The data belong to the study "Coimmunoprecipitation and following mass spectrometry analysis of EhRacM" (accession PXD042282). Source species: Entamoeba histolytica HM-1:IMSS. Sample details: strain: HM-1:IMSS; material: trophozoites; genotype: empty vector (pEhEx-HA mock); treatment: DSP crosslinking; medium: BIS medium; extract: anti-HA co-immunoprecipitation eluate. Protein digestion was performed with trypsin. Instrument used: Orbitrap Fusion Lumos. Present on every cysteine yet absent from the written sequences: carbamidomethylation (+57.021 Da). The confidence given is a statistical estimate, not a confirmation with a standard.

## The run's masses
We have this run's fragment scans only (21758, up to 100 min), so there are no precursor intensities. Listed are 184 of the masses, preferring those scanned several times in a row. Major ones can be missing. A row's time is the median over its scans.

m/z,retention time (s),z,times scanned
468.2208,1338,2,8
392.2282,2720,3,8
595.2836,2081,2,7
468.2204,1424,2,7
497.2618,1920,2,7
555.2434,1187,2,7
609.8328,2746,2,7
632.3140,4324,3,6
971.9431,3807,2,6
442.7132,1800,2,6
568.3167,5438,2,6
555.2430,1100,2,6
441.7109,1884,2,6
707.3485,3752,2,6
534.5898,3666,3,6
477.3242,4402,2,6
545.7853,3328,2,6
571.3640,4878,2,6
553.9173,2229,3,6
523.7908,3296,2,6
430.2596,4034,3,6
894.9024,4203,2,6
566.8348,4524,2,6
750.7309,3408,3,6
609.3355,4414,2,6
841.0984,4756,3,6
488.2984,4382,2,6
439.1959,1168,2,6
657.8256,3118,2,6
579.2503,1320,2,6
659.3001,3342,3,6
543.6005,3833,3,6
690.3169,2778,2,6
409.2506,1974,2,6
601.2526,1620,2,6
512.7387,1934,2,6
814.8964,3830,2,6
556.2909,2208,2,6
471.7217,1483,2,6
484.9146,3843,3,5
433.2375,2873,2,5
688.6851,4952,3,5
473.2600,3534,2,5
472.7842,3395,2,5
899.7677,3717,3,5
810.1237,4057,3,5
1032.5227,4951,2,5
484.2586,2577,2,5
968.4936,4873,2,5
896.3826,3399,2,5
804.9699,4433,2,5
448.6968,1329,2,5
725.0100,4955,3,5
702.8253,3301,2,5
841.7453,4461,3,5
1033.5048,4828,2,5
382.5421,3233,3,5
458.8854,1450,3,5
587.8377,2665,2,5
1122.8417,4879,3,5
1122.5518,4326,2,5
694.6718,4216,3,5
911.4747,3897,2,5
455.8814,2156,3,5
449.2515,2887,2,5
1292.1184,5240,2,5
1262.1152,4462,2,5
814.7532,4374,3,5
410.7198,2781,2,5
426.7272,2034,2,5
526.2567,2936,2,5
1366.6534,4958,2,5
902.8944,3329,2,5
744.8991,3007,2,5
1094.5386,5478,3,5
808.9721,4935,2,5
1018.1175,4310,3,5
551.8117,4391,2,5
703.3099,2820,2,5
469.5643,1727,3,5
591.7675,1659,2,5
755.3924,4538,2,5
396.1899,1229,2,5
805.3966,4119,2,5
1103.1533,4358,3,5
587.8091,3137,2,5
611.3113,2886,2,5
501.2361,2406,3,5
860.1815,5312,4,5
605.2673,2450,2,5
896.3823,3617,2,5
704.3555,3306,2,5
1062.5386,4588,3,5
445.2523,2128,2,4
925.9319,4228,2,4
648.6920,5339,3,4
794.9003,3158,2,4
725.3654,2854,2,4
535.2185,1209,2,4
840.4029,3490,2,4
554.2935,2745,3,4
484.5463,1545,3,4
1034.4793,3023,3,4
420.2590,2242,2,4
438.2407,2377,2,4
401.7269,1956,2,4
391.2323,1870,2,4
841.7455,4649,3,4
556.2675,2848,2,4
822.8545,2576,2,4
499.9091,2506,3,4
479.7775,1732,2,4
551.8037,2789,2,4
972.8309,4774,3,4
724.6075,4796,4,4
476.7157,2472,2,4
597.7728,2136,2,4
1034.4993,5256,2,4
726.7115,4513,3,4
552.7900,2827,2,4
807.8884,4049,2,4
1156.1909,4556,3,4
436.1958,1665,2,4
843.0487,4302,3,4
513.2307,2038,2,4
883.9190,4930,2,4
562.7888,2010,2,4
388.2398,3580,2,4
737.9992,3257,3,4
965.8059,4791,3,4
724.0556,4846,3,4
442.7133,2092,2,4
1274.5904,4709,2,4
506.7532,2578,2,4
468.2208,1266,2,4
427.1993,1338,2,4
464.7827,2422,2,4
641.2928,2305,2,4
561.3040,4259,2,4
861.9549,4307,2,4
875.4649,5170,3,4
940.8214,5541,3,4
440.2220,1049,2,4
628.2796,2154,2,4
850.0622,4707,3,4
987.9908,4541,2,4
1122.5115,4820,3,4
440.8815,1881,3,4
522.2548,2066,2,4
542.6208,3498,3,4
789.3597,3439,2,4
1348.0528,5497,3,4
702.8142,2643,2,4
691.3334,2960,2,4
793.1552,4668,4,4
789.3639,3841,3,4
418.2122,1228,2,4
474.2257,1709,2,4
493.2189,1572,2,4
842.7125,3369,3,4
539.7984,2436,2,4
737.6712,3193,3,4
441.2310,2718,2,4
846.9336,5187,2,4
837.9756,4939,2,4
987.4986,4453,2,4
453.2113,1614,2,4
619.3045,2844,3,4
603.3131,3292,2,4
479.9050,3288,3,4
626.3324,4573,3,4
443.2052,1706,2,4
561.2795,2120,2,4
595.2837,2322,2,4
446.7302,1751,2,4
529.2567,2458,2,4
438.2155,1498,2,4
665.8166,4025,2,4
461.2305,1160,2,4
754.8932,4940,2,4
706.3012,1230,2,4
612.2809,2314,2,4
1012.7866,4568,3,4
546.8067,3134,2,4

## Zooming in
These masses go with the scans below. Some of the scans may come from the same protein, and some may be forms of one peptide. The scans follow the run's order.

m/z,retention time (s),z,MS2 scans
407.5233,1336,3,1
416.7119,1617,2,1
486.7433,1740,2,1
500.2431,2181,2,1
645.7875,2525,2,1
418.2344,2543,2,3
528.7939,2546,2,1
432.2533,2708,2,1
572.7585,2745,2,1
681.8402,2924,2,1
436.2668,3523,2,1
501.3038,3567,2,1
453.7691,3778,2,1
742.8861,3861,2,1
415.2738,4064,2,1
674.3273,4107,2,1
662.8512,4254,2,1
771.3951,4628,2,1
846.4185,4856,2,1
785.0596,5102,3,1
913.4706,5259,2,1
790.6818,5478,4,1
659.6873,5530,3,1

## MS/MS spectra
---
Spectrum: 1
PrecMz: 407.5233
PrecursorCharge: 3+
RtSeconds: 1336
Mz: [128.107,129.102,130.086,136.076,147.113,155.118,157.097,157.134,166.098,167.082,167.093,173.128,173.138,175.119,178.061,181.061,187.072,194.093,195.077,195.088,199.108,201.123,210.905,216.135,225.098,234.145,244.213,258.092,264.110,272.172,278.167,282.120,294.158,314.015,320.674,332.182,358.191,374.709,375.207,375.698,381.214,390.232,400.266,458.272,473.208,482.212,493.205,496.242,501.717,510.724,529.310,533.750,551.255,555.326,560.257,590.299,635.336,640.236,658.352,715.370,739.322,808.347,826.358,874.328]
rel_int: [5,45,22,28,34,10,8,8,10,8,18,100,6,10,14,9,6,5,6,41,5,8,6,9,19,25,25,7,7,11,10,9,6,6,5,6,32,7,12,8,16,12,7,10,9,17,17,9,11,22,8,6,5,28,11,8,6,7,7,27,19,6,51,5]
Putative peptide: TVGHSGGEDFSK
Reliability: 99%
Other candidates: nothing close
Ion assignments: 147.113 = y1, 234.145 = y2, 381.214 = y3, 496.242 = y4, 739.322 = y7, 826.358 = y8, 482.212 = y9++, 510.724 = y10++, 560.257 = y11++, 201.123 = b2, 129.102 = y1-H2O, 130.086 = y1-NH3, 216.135 = y2-H2O, 808.347 = y8-H2O, 473.208 = y9-H2O++, 501.717 = y10-H2O++, 551.255 = y11-H2O++, 173.128 = a2, 264.110 = internal-GHS-H2O, 282.120 = internal-GHS, 294.158 = internal-VGH

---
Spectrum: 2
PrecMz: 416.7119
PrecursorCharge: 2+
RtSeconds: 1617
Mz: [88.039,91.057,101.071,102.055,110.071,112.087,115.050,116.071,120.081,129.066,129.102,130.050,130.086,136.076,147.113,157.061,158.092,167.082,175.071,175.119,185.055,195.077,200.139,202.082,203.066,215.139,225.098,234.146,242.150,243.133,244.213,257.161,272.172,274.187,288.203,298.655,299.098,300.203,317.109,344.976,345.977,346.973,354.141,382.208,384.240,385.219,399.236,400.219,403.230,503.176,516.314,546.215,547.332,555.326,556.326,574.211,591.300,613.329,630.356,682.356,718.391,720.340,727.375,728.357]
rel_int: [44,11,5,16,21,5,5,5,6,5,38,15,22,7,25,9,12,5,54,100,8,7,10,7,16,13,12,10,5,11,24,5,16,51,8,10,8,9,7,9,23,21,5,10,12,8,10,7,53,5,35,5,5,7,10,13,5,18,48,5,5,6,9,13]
Putative peptide: DSNIEVR
Reliability: 90%
Other candidates: nothing close
Ion assignments: 175.119 = y1, 274.187 = y2, 403.230 = y3, 516.314 = y4, 630.356 = y5, 203.066 = b2, 317.109 = b3, 158.092 = y1-NH3, 257.161 = y2-NH3, 385.219 = y3-H2O, 613.329 = y5-NH3, 185.055 = b2-H2O, 299.098 = b3-H2O, 88.039 = a1, 175.071 = a2, 202.082 = internal-SN, 215.139 = internal-IE-CO, 243.133 = internal-IE, 102.055 = immonium E, 112.087 = immonium R-NH3

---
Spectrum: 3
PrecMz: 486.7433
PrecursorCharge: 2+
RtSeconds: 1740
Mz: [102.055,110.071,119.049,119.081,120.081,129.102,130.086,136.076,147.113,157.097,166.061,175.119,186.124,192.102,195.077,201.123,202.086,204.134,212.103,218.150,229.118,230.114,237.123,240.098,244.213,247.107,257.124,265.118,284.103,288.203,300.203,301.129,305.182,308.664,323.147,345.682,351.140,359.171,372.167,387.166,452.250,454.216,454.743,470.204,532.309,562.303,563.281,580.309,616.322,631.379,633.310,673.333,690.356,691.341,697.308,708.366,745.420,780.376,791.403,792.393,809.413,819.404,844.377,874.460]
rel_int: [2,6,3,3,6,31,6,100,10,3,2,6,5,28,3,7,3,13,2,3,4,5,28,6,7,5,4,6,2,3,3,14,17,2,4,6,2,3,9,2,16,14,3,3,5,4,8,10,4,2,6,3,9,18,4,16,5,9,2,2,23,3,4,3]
Putative peptide: YTQQFTGK
Reliability: 99%
Other candidates: nothing close
Ion assignments: 147.113 = y1, 204.134 = y2, 305.182 = y3, 452.250 = y4, 580.309 = y5, 708.366 = y6, 809.413 = y7, 265.118 = b2, 129.102 = y1-H2O, 130.086 = y1-NH3, 186.124 = y2-H2O, 562.303 = y5-H2O, 563.281 = y5-NH3, 690.356 = y6-H2O, 691.341 = y6-NH3, 345.682 = y6-H2O++, 791.403 = y7-H2O, 792.393 = y7-NH3, 247.107 = b2-H2O, 237.123 = a2, 212.103 = internal-TQ-H2O, 230.114 = internal-TQ, 257.124 = internal-QQ, 120.081 = immonium F, 136.076 = immonium Y
Looks chimeric with: VENVAGVASK [z=2] - 229.118 = b2, 532.309 = y6, 631.379 = y7, 745.420 = y8, 874.460 = y9

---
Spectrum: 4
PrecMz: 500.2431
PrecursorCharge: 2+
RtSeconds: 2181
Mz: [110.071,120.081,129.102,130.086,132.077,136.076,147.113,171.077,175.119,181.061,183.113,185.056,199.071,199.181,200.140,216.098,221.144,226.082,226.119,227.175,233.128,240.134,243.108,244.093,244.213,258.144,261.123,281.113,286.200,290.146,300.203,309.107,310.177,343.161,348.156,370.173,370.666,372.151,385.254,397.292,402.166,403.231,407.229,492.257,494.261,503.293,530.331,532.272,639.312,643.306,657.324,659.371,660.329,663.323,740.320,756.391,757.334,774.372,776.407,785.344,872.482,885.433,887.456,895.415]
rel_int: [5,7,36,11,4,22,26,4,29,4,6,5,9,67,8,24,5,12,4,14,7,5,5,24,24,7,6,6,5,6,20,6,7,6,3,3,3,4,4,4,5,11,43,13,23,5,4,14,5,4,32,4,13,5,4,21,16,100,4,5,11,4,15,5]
Putative peptide: NEVYSPYK
Reliability: 99%
Other candidates: nothing close
Ion assignments: 147.113 = y1, 310.177 = y2, 407.229 = y3, 494.261 = y4, 657.324 = y5, 756.391 = y6, 885.433 = y7, 244.093 = b2, 343.161 = b3, 129.102 = y1-H2O, 130.086 = y1-NH3, 639.312 = y5-H2O, 226.082 = b2-H2O, 216.098 = a2, 348.156 = internal-YSP, 136.076 = immonium Y
Looks chimeric with: LINQEIDR [z=2] - 175.119 = y1, 227.175 = b2, 290.146 = y2, 403.231 = y3, 532.272 = y4, 660.329 = y5, 774.372 = y6, 887.456 = y7

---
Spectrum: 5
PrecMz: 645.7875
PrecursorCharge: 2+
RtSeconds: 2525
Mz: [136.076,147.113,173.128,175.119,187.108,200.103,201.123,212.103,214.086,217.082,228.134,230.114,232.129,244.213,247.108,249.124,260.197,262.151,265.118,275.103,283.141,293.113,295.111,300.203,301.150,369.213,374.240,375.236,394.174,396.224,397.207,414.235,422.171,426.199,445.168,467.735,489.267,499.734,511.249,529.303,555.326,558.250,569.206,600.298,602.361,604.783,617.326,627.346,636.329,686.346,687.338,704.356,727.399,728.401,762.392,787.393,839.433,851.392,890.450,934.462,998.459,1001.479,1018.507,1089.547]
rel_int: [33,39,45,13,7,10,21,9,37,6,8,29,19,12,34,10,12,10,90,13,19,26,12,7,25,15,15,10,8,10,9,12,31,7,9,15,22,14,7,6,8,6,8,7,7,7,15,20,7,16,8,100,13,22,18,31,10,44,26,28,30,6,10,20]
Putative peptide: EYFM(ox)SQDNIK
Reliability: 99%
Other candidates: nothing close
Ion assignments: 147.113 = y1, 260.197 = y2, 374.240 = y3, 489.267 = y4, 617.326 = y5, 704.356 = y6, 851.392 = y7, 426.199 = y7++, 998.459 = y8, 499.734 = y8++, 293.113 = b2, 600.298 = y5-NH3, 686.346 = y6-H2O, 787.393 = y7-CH4SO, 934.462 = y8-CH4SO, 467.735 = y8-CH4SO++, 275.103 = b2-H2O, 422.171 = b3-H2O, 569.206 = b4-H2O, 265.118 = a2, 228.134 = internal-NI, 295.111 = internal-FM(ox), 445.168 = internal-SQDN, 136.076 = immonium Y

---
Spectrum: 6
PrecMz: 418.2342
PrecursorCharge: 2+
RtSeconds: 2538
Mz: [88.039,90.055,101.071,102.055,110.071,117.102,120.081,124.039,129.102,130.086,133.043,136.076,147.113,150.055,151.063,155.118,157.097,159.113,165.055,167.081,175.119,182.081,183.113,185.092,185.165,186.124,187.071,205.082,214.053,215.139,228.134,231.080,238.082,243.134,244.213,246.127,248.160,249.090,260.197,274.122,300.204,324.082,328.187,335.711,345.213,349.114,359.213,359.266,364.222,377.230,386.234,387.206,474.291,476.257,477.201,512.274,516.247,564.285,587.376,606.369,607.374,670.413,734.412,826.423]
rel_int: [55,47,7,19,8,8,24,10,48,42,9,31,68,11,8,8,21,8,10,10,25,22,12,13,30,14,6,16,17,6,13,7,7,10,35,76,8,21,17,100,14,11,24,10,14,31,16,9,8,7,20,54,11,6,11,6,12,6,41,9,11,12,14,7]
Putative peptide: TM(ox)LDVIK
Reliability: 99%
Other candidates: nothing close
Ion assignments: 147.113 = y1, 260.197 = y2, 359.266 = y3, 474.291 = y4, 587.376 = y5, 734.412 = y6, 249.090 = b2, 477.201 = b4, 129.102 = y1-H2O, 130.086 = y1-NH3, 670.413 = y6-CH4SO, 185.092 = b2-CH4SO, 231.080 = b2-H2O, 512.274 = b5-CH4SO, 386.234 = precursor-CH4SO++, 88.039 = immonium D

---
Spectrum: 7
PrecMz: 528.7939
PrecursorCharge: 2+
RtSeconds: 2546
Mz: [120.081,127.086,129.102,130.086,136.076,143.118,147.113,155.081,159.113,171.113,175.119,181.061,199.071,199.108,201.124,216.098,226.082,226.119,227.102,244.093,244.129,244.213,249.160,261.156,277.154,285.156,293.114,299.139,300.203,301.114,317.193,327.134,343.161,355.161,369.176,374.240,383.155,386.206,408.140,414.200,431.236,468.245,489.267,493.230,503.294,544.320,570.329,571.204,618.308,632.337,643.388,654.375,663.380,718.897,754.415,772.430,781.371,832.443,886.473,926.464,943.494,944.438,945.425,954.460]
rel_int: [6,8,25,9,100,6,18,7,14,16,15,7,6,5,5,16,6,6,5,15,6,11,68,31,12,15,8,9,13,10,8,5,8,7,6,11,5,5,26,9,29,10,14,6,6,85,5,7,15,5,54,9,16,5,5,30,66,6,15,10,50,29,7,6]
Putative peptide: LGNEVLNAAR
Reliability: 99%
Other candidates: nothing close
Ion assignments: 175.119 = y1, 317.193 = y3, 431.236 = y4, 544.320 = y5, 643.388 = y6, 772.430 = y7, 886.473 = y8, 943.494 = y9, 171.113 = b2, 285.156 = b3, 414.200 = b4, 754.415 = y7-H2O, 926.464 = y9-NH3, 143.118 = a2, 386.206 = a4, 301.114 = internal-GNE, 343.161 = internal-NEV
Looks chimeric with: IYYEDINK [z=2] - 147.113 = y1, 261.156 = y2, 277.154 = b2, 374.240 = y3, 489.267 = y4, 618.308 = y5, 781.371 = y6, 944.438 = y7

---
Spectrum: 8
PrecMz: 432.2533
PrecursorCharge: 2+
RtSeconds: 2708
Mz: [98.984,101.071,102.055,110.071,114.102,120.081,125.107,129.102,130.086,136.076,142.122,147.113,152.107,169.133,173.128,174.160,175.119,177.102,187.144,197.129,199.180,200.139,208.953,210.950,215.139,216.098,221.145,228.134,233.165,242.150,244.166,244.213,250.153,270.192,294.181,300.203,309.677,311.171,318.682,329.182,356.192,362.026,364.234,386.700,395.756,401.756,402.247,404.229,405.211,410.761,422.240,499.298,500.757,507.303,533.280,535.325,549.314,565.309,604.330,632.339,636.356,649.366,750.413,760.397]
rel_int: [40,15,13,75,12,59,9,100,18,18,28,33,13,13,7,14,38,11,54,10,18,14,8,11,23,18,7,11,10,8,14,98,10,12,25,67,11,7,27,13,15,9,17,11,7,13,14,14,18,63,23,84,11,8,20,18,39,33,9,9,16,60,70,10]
Putative peptide: LTNIQFK
Reliability: 99%
Other candidates: nothing close
Ion assignments: 147.113 = y1, 294.181 = y2, 422.240 = y3, 535.325 = y4, 649.366 = y5, 750.413 = y6, 215.139 = b2, 329.182 = b3, 129.102 = y1-H2O, 130.086 = y1-NH3, 404.229 = y3-H2O, 405.211 = y3-NH3, 632.339 = y5-NH3, 197.129 = b2-H2O, 311.171 = b3-H2O, 187.144 = a2, 356.192 = internal-NIQ, 101.071 = immonium Q, 120.081 = immonium F

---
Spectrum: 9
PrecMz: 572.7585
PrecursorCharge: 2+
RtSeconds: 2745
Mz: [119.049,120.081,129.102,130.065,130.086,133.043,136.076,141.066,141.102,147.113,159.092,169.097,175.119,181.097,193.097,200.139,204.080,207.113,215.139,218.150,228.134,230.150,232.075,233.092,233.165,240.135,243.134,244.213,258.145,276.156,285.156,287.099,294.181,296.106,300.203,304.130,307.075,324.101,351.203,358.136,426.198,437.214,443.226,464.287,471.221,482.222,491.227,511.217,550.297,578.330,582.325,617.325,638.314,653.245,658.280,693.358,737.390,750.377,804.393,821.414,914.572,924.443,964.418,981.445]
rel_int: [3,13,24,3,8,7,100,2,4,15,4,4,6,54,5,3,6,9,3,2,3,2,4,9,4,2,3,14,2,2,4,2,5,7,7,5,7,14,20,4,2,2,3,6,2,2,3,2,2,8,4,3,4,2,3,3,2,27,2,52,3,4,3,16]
Putative peptide: YCAGDNIGFK
Reliability: 99%
Other candidates: nothing close
Ion assignments: 147.113 = y1, 294.181 = y2, 351.203 = y3, 464.287 = y4, 578.330 = y5, 693.358 = y6, 750.377 = y7, 821.414 = y8, 981.445 = y9, 491.227 = y9++, 324.101 = b2, 129.102 = y1-H2O, 130.086 = y1-NH3, 804.393 = y8-NH3, 964.418 = y9-NH3, 482.222 = y9-H2O++, 296.106 = a2, 200.139 = internal-NI-CO, 204.080 = internal-CA-CO, 228.134 = internal-NI, 232.075 = internal-CA, 285.156 = internal-NIG, 287.099 = internal-GDN, 358.136 = internal-AGDN, 120.081 = immonium F, 133.043 = immonium C(cam), 136.076 = immonium Y

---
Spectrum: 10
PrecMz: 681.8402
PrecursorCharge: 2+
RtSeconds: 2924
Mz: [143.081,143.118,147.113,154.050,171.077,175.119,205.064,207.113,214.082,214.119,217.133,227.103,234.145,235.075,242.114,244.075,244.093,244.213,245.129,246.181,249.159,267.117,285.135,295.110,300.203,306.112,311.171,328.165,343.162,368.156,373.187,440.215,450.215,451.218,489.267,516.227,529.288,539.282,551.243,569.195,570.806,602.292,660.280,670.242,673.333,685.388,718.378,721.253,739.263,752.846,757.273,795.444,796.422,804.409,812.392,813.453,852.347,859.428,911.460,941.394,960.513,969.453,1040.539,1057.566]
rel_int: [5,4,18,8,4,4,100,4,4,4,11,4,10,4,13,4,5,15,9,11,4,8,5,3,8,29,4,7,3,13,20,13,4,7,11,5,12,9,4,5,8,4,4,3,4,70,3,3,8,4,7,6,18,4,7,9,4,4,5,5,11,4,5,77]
Putative peptide: M(ox)GTPFQPVNEVK
Reliability: 99%
Other candidates: nothing close
Ion assignments: 147.113 = y1, 246.181 = y2, 489.267 = y4, 685.388 = y6, 813.453 = y7, 960.513 = y8, 1057.566 = y9, 529.288 = y9++, 205.064 = b2, 306.112 = b3, 796.422 = y7-NH3, 1040.539 = y9-NH3, 570.806 = y10-H2O++, 242.114 = b3-CH4SO, 660.280 = b6-H2O, 673.333 = precursor-NH3++, 214.119 = internal-VN, 217.133 = internal-PF-CO, 244.093 = internal-NE, 245.129 = internal-PF, 311.171 = internal-PVN, 343.162 = internal-VNE, 373.187 = internal-PFQ, 440.215 = internal-PVNE, 539.282 = internal-PVNEV
Looks chimeric with: DNSHDTSIAYINM(ox)NTHDSAAQAISK [z=4] - 234.145 = y2, 569.195 = b5, 670.242 = b6, 757.273 = b7, 941.394 = b9

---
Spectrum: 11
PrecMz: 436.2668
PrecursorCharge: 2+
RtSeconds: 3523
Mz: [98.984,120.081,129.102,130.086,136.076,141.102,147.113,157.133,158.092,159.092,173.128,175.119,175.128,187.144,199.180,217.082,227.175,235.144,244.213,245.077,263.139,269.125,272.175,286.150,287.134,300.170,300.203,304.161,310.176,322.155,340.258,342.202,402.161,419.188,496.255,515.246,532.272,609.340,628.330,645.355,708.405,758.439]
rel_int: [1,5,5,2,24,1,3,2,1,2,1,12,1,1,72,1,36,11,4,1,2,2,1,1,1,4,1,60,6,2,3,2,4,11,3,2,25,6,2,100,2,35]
Putative peptide: ILLLDER
Reliability: 99%
Other candidates: nothing close
Ion assignments: 175.119 = y1, 304.161 = y2, 419.188 = y3, 532.272 = y4, 645.355 = y5, 758.439 = y6, 227.175 = b2, 340.258 = b3, 158.092 = y1-NH3, 286.150 = y2-H2O, 287.134 = y2-NH3, 402.161 = y3-NH3, 515.246 = y4-NH3, 628.330 = y5-NH3, 199.180 = a2, 217.082 = internal-DE-CO, 245.077 = internal-DE, 342.202 = internal-LLD

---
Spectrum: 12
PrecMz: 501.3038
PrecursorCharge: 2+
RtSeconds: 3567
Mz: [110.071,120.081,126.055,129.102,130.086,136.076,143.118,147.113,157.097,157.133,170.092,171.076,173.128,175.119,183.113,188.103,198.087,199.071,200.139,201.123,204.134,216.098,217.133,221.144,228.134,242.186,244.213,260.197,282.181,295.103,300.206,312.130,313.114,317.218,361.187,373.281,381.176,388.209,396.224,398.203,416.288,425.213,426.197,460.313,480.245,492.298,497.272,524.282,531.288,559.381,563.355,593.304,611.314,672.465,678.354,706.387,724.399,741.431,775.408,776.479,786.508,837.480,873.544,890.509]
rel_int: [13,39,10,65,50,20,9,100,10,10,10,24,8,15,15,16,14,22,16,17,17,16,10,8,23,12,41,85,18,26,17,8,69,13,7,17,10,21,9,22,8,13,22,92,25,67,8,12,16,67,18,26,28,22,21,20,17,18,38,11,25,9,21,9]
Putative peptide: QSNLVSILK
Reliability: 99%
Other candidates: nothing close
Ion assignments: 147.113 = y1, 260.197 = y2, 373.281 = y3, 460.313 = y4, 559.381 = y5, 672.465 = y6, 786.508 = y7, 873.544 = y8, 216.098 = b2, 129.102 = y1-H2O, 130.086 = y1-NH3, 242.186 = y2-H2O, 198.087 = b2-H2O, 199.071 = b2-NH3, 312.130 = b3-H2O, 313.114 = b3-NH3, 425.213 = b4-H2O, 426.197 = b4-NH3, 524.282 = b5-H2O, 611.314 = b6-H2O, 724.399 = b7-H2O, 837.480 = b8-H2O, 188.103 = a2, 492.298 = precursor-H2O++, 173.128 = internal-SI-CO, 183.113 = internal-SI-H2O, 201.123 = internal-SI
Looks chimeric with: LNNVFVIGK [z=2] - 204.134 = y2, 228.134 = b2, 317.218 = y3, 416.288 = y4, 563.355 = y5, 890.509 = y8

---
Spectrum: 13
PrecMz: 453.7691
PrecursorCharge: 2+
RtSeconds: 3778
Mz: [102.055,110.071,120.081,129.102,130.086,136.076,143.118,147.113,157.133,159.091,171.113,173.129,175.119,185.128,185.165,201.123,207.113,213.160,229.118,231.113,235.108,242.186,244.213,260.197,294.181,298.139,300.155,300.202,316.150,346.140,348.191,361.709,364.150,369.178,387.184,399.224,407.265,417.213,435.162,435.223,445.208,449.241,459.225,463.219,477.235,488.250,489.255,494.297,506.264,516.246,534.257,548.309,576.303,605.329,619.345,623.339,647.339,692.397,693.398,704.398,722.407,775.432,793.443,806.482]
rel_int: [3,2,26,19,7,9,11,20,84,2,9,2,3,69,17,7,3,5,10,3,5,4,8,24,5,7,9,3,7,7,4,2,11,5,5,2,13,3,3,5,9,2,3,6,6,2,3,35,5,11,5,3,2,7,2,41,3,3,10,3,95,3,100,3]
Putative peptide: IAVESFLK
Reliability: 99%
Other candidates: nothing close
Ion assignments: 147.113 = y1, 260.197 = y2, 407.265 = y3, 494.297 = y4, 623.339 = y5, 722.407 = y6, 361.709 = y6++, 793.443 = y7, 185.128 = b2, 647.339 = b6, 129.102 = y1-H2O, 130.086 = y1-NH3, 242.186 = y2-H2O, 605.329 = y5-H2O, 704.398 = y6-H2O, 775.432 = y7-H2O, 157.133 = a2, 619.345 = a6, 143.118 = internal-AV-CO, 171.113 = internal-AV, 201.123 = internal-VE-CO, 207.113 = internal-SF-CO, 229.118 = internal-VE, 235.108 = internal-SF, 298.139 = internal-VES-H2O, 300.155 = internal-AVE, 316.150 = internal-VES, 346.140 = internal-ESF-H2O, 348.191 = internal-SFL, 364.150 = internal-ESF, 463.219 = internal-VESF, 477.235 = internal-ESFL, 102.055 = immonium E, 120.081 = immonium F

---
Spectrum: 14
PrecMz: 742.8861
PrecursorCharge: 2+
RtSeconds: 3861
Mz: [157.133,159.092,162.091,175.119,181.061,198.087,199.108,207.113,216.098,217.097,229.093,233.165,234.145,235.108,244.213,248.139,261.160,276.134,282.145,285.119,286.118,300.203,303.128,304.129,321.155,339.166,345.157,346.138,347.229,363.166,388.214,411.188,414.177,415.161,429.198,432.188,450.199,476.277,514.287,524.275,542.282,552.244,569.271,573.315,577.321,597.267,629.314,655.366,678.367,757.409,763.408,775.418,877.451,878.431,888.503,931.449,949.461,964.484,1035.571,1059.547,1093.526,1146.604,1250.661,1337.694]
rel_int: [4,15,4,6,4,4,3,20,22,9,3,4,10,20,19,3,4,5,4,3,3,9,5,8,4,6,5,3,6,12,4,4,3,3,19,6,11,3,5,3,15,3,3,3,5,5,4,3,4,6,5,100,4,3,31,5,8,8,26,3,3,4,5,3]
Putative peptide: FSSQFLPTTEISK
Reliability: 99%
Other candidates: nothing close
Ion assignments: 234.145 = y2, 347.229 = y3, 577.321 = y5, 678.367 = y6, 775.418 = y7, 388.214 = y7++, 888.503 = y8, 1035.571 = y9, 1250.661 = y11, 1337.694 = y12, 235.108 = b2, 450.199 = b4, 597.267 = b5, 757.409 = y7-H2O, 1146.604 = y10-NH3, 573.315 = y10-H2O++, 217.097 = b2-H2O, 304.129 = b3-H2O, 432.188 = b4-H2O, 207.113 = a2, 569.271 = a5, 198.087 = internal-SQ-H2O, 199.108 = internal-PT, 216.098 = internal-SQ, 233.165 = internal-FL-CO, 248.139 = internal-QF-CO, 261.160 = internal-FL, 276.134 = internal-QF, 285.119 = internal-SSQ-H2O, 303.128 = internal-SSQ, 345.157 = internal-SQF-H2O, 363.166 = internal-SQF, 429.198 = internal-PTTE, 542.282 = internal-PTTEI, 629.314 = internal-PTTEIS
Looks chimeric with: KAGLEESYAWESNGEGFVVR [z=3] - 175.119 = y1, 763.408 = y7, 877.451 = y8, 878.431 = b8, 949.461 = b9, 964.484 = y9, 1093.526 = y10

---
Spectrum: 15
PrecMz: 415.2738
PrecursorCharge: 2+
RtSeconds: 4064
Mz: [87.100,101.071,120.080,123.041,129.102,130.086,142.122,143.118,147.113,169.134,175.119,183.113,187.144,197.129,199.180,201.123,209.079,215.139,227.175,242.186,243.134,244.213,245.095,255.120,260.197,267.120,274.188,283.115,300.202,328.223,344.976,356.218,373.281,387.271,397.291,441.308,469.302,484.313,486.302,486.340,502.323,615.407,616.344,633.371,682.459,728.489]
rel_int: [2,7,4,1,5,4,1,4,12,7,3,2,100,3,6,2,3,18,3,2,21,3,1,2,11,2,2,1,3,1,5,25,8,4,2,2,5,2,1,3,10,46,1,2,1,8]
Putative peptide: TLLELIK
Reliability: 90%
Other candidates: TIIEIIK [5%]
The sequence fits with Ile and with Leu.
Ion assignments under the best match: 147.113 = y1, 260.197 = y2, 373.281 = y3, 502.323 = y4, 615.407 = y5, 728.489 = y6, 215.139 = b2, 328.223 = b3, 129.102 = y1-H2O, 130.086 = y1-NH3, 242.186 = y2-H2O, 484.313 = y4-H2O, 197.129 = b2-H2O, 187.144 = a2, 199.180 = internal-LL-CO, 227.175 = internal-LL, 243.134 = internal-LE, 356.218 = internal-LLE, 469.302 = internal-LLEL

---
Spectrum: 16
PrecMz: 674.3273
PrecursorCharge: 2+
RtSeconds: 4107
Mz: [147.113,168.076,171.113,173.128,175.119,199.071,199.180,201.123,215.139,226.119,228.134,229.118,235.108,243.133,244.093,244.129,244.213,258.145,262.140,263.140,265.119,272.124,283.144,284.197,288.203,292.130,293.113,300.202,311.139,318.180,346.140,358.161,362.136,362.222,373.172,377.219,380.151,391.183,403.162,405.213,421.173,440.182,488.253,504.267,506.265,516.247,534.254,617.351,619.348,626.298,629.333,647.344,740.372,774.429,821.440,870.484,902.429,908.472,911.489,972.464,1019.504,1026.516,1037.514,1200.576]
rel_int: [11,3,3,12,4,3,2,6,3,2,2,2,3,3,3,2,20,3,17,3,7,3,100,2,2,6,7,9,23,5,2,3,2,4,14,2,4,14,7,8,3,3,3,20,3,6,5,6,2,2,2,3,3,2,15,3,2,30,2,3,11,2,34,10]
Putative peptide: FYESFGLIEDK
Reliability: 99%
Other candidates: nothing close
Ion assignments: 147.113 = y1, 262.140 = y2, 391.183 = y3, 504.267 = y4, 617.351 = y5, 821.440 = y7, 908.472 = y8, 1037.514 = y9, 1200.576 = y10, 311.139 = b2, 440.182 = b3, 244.129 = y2-H2O, 373.172 = y3-H2O, 1019.504 = y9-H2O, 283.144 = a2, 171.113 = internal-GL, 215.139 = internal-IE-CO, 235.108 = internal-SF, 243.133 = internal-IE, 265.119 = internal-YE-CO, 284.197 = internal-GLI, 292.130 = internal-SFG, 293.113 = internal-YE, 318.180 = internal-FGL, 358.161 = internal-IED, 405.213 = internal-SFGL, 421.173 = internal-ESFG

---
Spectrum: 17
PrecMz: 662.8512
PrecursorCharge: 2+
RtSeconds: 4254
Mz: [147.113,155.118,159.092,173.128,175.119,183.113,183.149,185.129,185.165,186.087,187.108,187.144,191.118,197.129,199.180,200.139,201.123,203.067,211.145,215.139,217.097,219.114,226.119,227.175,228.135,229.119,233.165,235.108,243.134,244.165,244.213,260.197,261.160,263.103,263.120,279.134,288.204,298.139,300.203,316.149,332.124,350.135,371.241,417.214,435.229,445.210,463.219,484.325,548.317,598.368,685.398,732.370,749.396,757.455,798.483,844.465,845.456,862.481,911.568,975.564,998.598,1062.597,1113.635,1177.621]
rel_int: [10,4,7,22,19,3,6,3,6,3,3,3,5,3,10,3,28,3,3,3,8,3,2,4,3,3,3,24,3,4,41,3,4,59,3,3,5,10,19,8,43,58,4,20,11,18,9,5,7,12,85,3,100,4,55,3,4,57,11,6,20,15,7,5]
Putative peptide: FDSLISNIM(ox)IR
Reliability: 99%
Other candidates: nothing close
Ion assignments: 175.119 = y1, 288.204 = y2, 548.317 = y4, 749.396 = y6, 862.481 = y7, 975.564 = y8, 1062.597 = y9, 1177.621 = y10, 263.103 = b2, 350.135 = b3, 463.219 = b4, 371.241 = y3-CH4SO, 484.325 = y4-CH4SO, 598.368 = y5-CH4SO, 685.398 = y6-CH4SO, 732.370 = y6-NH3, 798.483 = y7-CH4SO, 844.465 = y7-H2O, 845.456 = y7-NH3, 911.568 = y8-CH4SO, 998.598 = y9-CH4SO, 332.124 = b3-H2O, 445.210 = b4-H2O, 235.108 = a2, 173.128 = internal-SL-CO, 183.113 = internal-SL-H2O, 199.180 = internal-LI-CO, 200.139 = internal-NI-CO, 201.123 = internal-SL, 203.067 = internal-DS, 227.175 = internal-LI, 228.135 = internal-NI, 298.139 = internal-DSL-H2O, 316.149 = internal-DSL

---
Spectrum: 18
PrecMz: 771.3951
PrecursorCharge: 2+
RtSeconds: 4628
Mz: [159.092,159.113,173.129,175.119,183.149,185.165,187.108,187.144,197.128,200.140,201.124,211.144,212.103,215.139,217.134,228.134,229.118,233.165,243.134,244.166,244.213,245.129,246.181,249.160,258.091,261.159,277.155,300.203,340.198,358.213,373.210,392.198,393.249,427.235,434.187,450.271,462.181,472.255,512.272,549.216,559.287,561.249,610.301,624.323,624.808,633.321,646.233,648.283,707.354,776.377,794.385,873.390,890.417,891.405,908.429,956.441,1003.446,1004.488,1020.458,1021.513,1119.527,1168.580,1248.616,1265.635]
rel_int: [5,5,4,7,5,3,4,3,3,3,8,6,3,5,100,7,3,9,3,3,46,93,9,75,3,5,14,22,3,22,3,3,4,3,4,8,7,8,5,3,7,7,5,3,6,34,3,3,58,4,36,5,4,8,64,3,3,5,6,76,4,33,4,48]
Putative peptide: YIPFLNSPCGFVK
Reliability: 99%
Other candidates: nothing close
Ion assignments: 246.181 = y2, 393.249 = y3, 450.271 = y4, 610.301 = y5, 707.354 = y6, 794.385 = y7, 908.429 = y8, 1021.513 = y9, 1168.580 = y10, 1265.635 = y11, 633.321 = y11++, 277.155 = b2, 776.377 = y7-H2O, 890.417 = y8-H2O, 891.405 = y8-NH3, 1004.488 = y9-NH3, 1248.616 = y11-NH3, 624.808 = y11-NH3++, 249.160 = a2, 183.149 = internal-IP-CO, 200.140 = internal-LN-CO, 211.144 = internal-IP, 217.134 = internal-PF-CO, 228.134 = internal-LN, 233.165 = internal-FL-CO, 245.129 = internal-PF, 258.091 = internal-PC, 261.159 = internal-FL, 358.213 = internal-IPF, 462.181 = internal-PCGF, 472.255 = internal-PFLN, 559.287 = internal-PFLNS, 561.249 = internal-PCGFV

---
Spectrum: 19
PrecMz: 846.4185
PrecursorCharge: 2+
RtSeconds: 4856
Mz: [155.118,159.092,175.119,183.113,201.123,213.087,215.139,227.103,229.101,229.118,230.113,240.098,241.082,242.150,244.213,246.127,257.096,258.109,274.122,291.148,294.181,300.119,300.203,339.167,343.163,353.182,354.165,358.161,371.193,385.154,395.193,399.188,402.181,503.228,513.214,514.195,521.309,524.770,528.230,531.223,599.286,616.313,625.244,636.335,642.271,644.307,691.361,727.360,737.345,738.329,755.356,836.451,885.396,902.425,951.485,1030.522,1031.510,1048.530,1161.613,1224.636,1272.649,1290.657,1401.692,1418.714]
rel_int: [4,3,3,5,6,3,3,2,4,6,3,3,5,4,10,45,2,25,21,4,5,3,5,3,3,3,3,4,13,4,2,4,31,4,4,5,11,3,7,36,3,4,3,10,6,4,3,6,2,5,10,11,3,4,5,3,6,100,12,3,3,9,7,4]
Putative peptide: CLQEIPDSIDNLFK
Reliability: 99%
Other candidates: nothing close
Ion assignments: 294.181 = y2, 521.309 = y4, 636.335 = y5, 836.451 = y7, 951.485 = y8, 1048.530 = y9, 524.770 = y9++, 1161.613 = y10, 1290.657 = y11, 1418.714 = y12, 274.122 = b2, 402.181 = b3, 531.223 = b4, 644.307 = b5, 1030.522 = y9-H2O, 1031.510 = y9-NH3, 1272.649 = y11-H2O, 1401.692 = y12-NH3, 385.154 = b3-NH3, 513.214 = b4-H2O, 514.195 = b4-NH3, 246.127 = a2, 503.228 = a4, 616.313 = a5, 183.113 = internal-SI-H2O, 201.123 = internal-SI, 213.087 = internal-PD, 229.118 = internal-ID, 230.113 = internal-QE-CO, 240.098 = internal-QE-H2O, 242.150 = internal-LQ, 258.109 = internal-QE, 300.119 = internal-PDS, 343.163 = internal-IDN, 353.182 = internal-LQE-H2O, 371.193 = internal-LQE, 528.230 = internal-PDSID, 642.271 = internal-PDSIDN

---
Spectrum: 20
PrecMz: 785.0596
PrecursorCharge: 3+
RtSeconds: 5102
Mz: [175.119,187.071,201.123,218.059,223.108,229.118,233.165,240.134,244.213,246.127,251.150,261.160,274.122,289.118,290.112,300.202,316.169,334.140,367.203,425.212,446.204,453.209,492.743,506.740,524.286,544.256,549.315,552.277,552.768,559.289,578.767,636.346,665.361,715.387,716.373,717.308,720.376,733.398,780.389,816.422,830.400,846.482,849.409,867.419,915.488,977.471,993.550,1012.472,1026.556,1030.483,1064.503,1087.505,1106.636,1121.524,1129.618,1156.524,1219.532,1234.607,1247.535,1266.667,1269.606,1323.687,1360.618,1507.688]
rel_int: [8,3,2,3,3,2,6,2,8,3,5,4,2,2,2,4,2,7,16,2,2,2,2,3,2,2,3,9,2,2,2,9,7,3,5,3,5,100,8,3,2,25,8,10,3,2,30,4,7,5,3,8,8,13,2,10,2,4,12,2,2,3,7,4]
Putative peptide: IHSDVIDSYGCLFLPSFNLR
Reliability: 99%
Other candidates: nothing close
Ion assignments: 175.119 = y1, 549.315 = y4, 636.346 = y5, 733.398 = y6, 367.203 = y6++, 846.482 = y7, 993.550 = y8, 1106.636 = y9, 1266.667 = y10, 1323.687 = y11, 251.150 = b2, 453.209 = b4, 552.277 = b5, 665.361 = b6, 780.389 = b7, 867.419 = b8, 1030.483 = b9, 1087.505 = b10, 544.256 = b10++, 1247.535 = b11, 1360.618 = b12, 1507.688 = b13, 715.387 = y6-H2O, 716.373 = y6-NH3, 849.409 = b8-H2O, 425.212 = b8-H2O++, 1012.472 = b9-H2O, 506.740 = b9-H2O++, 524.286 = a5, 1219.532 = a11, 201.123 = internal-ID-CO, 218.059 = internal-GC, 229.118 = internal-ID, 233.165 = internal-LF-CO, 246.127 = internal-CL-CO, 261.160 = internal-LF, 274.122 = internal-CL, 446.204 = internal-PSFN, 559.289 = internal-PSFNL

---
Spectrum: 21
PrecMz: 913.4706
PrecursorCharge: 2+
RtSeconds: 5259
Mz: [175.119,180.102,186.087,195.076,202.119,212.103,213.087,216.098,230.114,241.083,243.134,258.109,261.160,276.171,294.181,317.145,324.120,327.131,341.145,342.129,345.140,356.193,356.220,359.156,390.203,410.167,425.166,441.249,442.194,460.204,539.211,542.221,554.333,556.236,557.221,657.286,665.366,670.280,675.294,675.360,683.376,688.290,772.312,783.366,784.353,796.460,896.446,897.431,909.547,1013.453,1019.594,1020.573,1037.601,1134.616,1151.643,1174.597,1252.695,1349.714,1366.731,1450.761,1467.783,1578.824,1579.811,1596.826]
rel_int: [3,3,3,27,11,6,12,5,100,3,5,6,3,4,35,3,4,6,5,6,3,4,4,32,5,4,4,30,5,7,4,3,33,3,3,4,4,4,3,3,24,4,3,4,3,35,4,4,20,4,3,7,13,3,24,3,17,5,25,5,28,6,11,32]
Putative peptide: TQETNTNQLLELFFK
Reliability: 99%
Other candidates: nothing close
Ion assignments: 294.181 = y2, 441.249 = y3, 554.333 = y4, 683.376 = y5, 796.460 = y6, 909.547 = y7, 1037.601 = y8, 1151.643 = y9, 1252.695 = y10, 1366.731 = y11, 1467.783 = y12, 1596.826 = y13, 230.114 = b2, 359.156 = b3, 460.204 = b4, 675.294 = b6, 276.171 = y2-H2O, 665.366 = y5-H2O, 1019.594 = y8-H2O, 1020.573 = y8-NH3, 1134.616 = y9-NH3, 1349.714 = y11-NH3, 675.360 = y11-NH3++, 1450.761 = y12-NH3, 1578.824 = y13-H2O, 1579.811 = y13-NH3, 212.103 = b2-H2O, 213.087 = b2-NH3, 341.145 = b3-H2O, 342.129 = b3-NH3, 442.194 = b4-H2O, 556.236 = b5-H2O, 557.221 = b5-NH3, 657.286 = b6-H2O, 772.312 = b7-NH3, 1013.453 = b9-NH3, 202.119 = a2, 216.098 = internal-TN, 243.134 = internal-LE, 258.109 = internal-QE, 261.160 = internal-LF, 317.145 = internal-TNT, 327.131 = internal-ETN-H2O, 345.140 = internal-ETN, 356.193 = internal-NQL, 356.220 = internal-LLE, 390.203 = internal-ELF

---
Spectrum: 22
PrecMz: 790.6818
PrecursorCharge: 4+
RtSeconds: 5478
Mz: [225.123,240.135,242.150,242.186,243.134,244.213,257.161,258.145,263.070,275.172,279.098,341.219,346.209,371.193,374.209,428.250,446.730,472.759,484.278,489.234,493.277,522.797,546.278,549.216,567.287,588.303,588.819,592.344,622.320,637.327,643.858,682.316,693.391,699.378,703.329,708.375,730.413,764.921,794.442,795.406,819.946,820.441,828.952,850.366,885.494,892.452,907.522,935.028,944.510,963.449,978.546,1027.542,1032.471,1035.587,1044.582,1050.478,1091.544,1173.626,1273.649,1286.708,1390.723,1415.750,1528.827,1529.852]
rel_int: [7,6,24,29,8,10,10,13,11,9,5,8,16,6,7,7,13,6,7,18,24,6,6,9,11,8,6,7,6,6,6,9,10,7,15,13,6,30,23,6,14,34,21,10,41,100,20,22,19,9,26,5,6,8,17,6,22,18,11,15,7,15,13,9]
Putative peptide: LKPLYDVDM(ox)LSVIQIEIEHLTTVFAQK
Reliability: 99%
Other candidates: nothing close
Ion assignments: 275.172 = y2, 346.209 = y3, 493.277 = y4, 592.344 = y5, 693.391 = y6, 794.442 = y7, 907.522 = y8, 1044.582 = y9, 522.797 = y9++, 1173.626 = y10, 1286.708 = y11, 643.858 = y11++, 1415.750 = y12, 708.375 = y12++, 1528.827 = y13, 764.921 = y13++, 828.952 = y14++, 885.494 = y15++, 935.028 = y16++, 978.546 = y17++, 242.186 = b2, 730.413 = b6, 944.510 = b8, 472.759 = b8++, 1091.544 = b9, 546.278 = b9++, 1390.723 = b12, 257.161 = y2-H2O, 258.145 = y2-NH3, 699.378 = y12-H2O++, 819.946 = y14-H2O++, 820.441 = y14-NH3++, 1027.542 = b9-CH4SO, 1273.649 = b11-H2O, 637.327 = b11-H2O++, 225.123 = internal-IE-H2O, 242.150 = internal-IQ, 243.134 = internal-IE, 263.070 = internal-DM(ox), 279.098 = internal-YD, 341.219 = internal-VIQ, 371.193 = internal-QIE, 374.209 = internal-PLY, 428.250 = internal-SVIQ, 484.278 = internal-IQIE, 489.234 = internal-PLYD, 588.303 = internal-PLYDV, 703.329 = internal-PLYDVD

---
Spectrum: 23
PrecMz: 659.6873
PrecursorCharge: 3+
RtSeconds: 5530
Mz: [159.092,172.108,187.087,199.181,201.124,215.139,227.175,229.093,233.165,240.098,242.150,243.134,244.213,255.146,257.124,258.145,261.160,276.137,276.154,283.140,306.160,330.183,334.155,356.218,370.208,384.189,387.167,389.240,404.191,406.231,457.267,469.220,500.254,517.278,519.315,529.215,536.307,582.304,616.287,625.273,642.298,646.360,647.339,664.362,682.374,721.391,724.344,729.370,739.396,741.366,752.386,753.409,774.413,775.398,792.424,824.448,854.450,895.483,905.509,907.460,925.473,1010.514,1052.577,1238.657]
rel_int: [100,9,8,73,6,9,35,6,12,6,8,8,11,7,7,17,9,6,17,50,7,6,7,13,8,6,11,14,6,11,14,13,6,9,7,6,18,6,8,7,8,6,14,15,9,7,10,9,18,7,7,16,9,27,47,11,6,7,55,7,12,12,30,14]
Putative peptide: IIETPGQWFLQQFLEK
Reliability: 99%
Other candidates: nothing close
Ion assignments: 276.154 = y2, 389.240 = y3, 536.307 = y4, 664.362 = y5, 792.424 = y6, 905.509 = y7, 1052.577 = y8, 1238.657 = y9, 227.175 = b2, 356.218 = b3, 457.267 = b4, 739.396 = b7, 925.473 = b8, 258.145 = y2-H2O, 646.360 = y5-H2O, 647.339 = y5-NH3, 774.413 = y6-H2O, 775.398 = y6-NH3, 752.386 = y12-NH3++, 721.391 = b7-H2O, 907.460 = b8-H2O, 199.181 = a2, 215.139 = internal-IE-CO, 233.165 = internal-FL-CO, 242.150 = internal-LQ, 243.134 = internal-IE, 257.124 = internal-QQ, 261.160 = internal-FL, 276.137 = internal-QF, 283.140 = internal-PGQ, 306.160 = internal-WF-CO, 334.155 = internal-WF, 370.208 = internal-LQQ, 384.189 = internal-TPGQ, 404.191 = internal-QQF, 469.220 = internal-PGQW, 517.278 = internal-FLQQ, 616.287 = internal-PGQWF, 729.370 = internal-PGQWFL, 159.092 = immonium W

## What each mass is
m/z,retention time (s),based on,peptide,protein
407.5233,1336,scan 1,TVGHSGGEDFSK,Calcium-transporting ATPase (C4M2K1)
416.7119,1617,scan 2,DSNIEVR,Rap-GAP domain-containing protein (B1N3Q0)
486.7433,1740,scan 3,YTQQFTGK,Rap-GAP domain-containing protein (B1N3Q0)
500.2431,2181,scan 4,NEVYSPYK,Rap-GAP domain-containing protein (B1N3Q0)
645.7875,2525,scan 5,EYFM(ox)SQDNIK,Rap-GAP domain-containing protein (B1N3Q0)
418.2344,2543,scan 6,TM(ox)LDVIK,Rap-GAP domain-containing protein (B1N3Q0)
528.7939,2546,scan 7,LGNEVLNAAR,Rap-GAP domain-containing protein (B1N3Q0)
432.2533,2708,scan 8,LTNIQFK,Rap-GAP domain-containing protein (B1N3Q0)
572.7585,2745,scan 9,YCAGDNIGFK,Calcium-transporting ATPase (C4M2K1)
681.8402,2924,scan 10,M(ox)GTPFQPVNEVK,Rap-GAP domain-containing protein (B1N3Q0)
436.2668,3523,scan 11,ILLLDER,Rap-GAP domain-containing protein (B1N3Q0)
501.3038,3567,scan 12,QSNLVSILK,Rap-GAP domain-containing protein (B1N3Q0)
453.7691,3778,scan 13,IAVESFLK,Rap-GAP domain-containing protein (B1N3Q0)
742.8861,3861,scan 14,FSSQFLPTTEISK,Rap-GAP domain-containing protein (B1N3Q0)
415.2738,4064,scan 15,TLLELIK,Rap-GAP domain-containing protein (B1N3Q0)
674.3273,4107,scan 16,FYESFGLIEDK,Rap-GAP domain-containing protein (B1N3Q0)
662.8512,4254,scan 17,FDSLISNIM(ox)IR,Calcium-transporting ATPase (C4M2K1)
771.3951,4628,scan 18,YIPFLNSPCGFVK,Calcium-transporting ATPase (C4M2K1)
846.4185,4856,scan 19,CLQEIPDSIDNLFK,Rap-GAP domain-containing protein (B1N3Q0)
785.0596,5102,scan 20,IHSDVIDSYGCLFLPSFNLR,Rap-GAP domain-containing protein (B1N3Q0)
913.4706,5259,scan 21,TQETNTNQLLELFFK,Rap-GAP domain-containing protein (B1N3Q0)
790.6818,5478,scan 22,LKPLYDVDM(ox)LSVIQIEIEHLTTVFAQK,Rap-GAP domain-containing protein (B1N3Q0)
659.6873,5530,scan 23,IIETPGQWFLQQFLEK,Rap-GAP domain-containing protein (B1N3Q0)

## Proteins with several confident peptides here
- Scans 1, 9, 17 and 18: 4 peptides of Calcium-transporting ATPase (EHI_054830, C4M2K1). These scans cover residues 857-867 and 889-923 of its 1087 residues.
- Scans 2, 3, 4, 5, 6, 7, 8, 10, 11, 12, 13, 14, 15, 16, 19, 20, 21, 22 and 23: 19 peptides of Rap-GAP domain-containing protein (EHI_138990, B1N3Q0). These scans cover residues 1-12, 21-28, 63-76, 89-108, 120-126, 132-158, 194-218, 263-272, 278-284, 306-313, 323-331, 334-356, 373-383, 409-416 and 444-470 of its 1386 residues.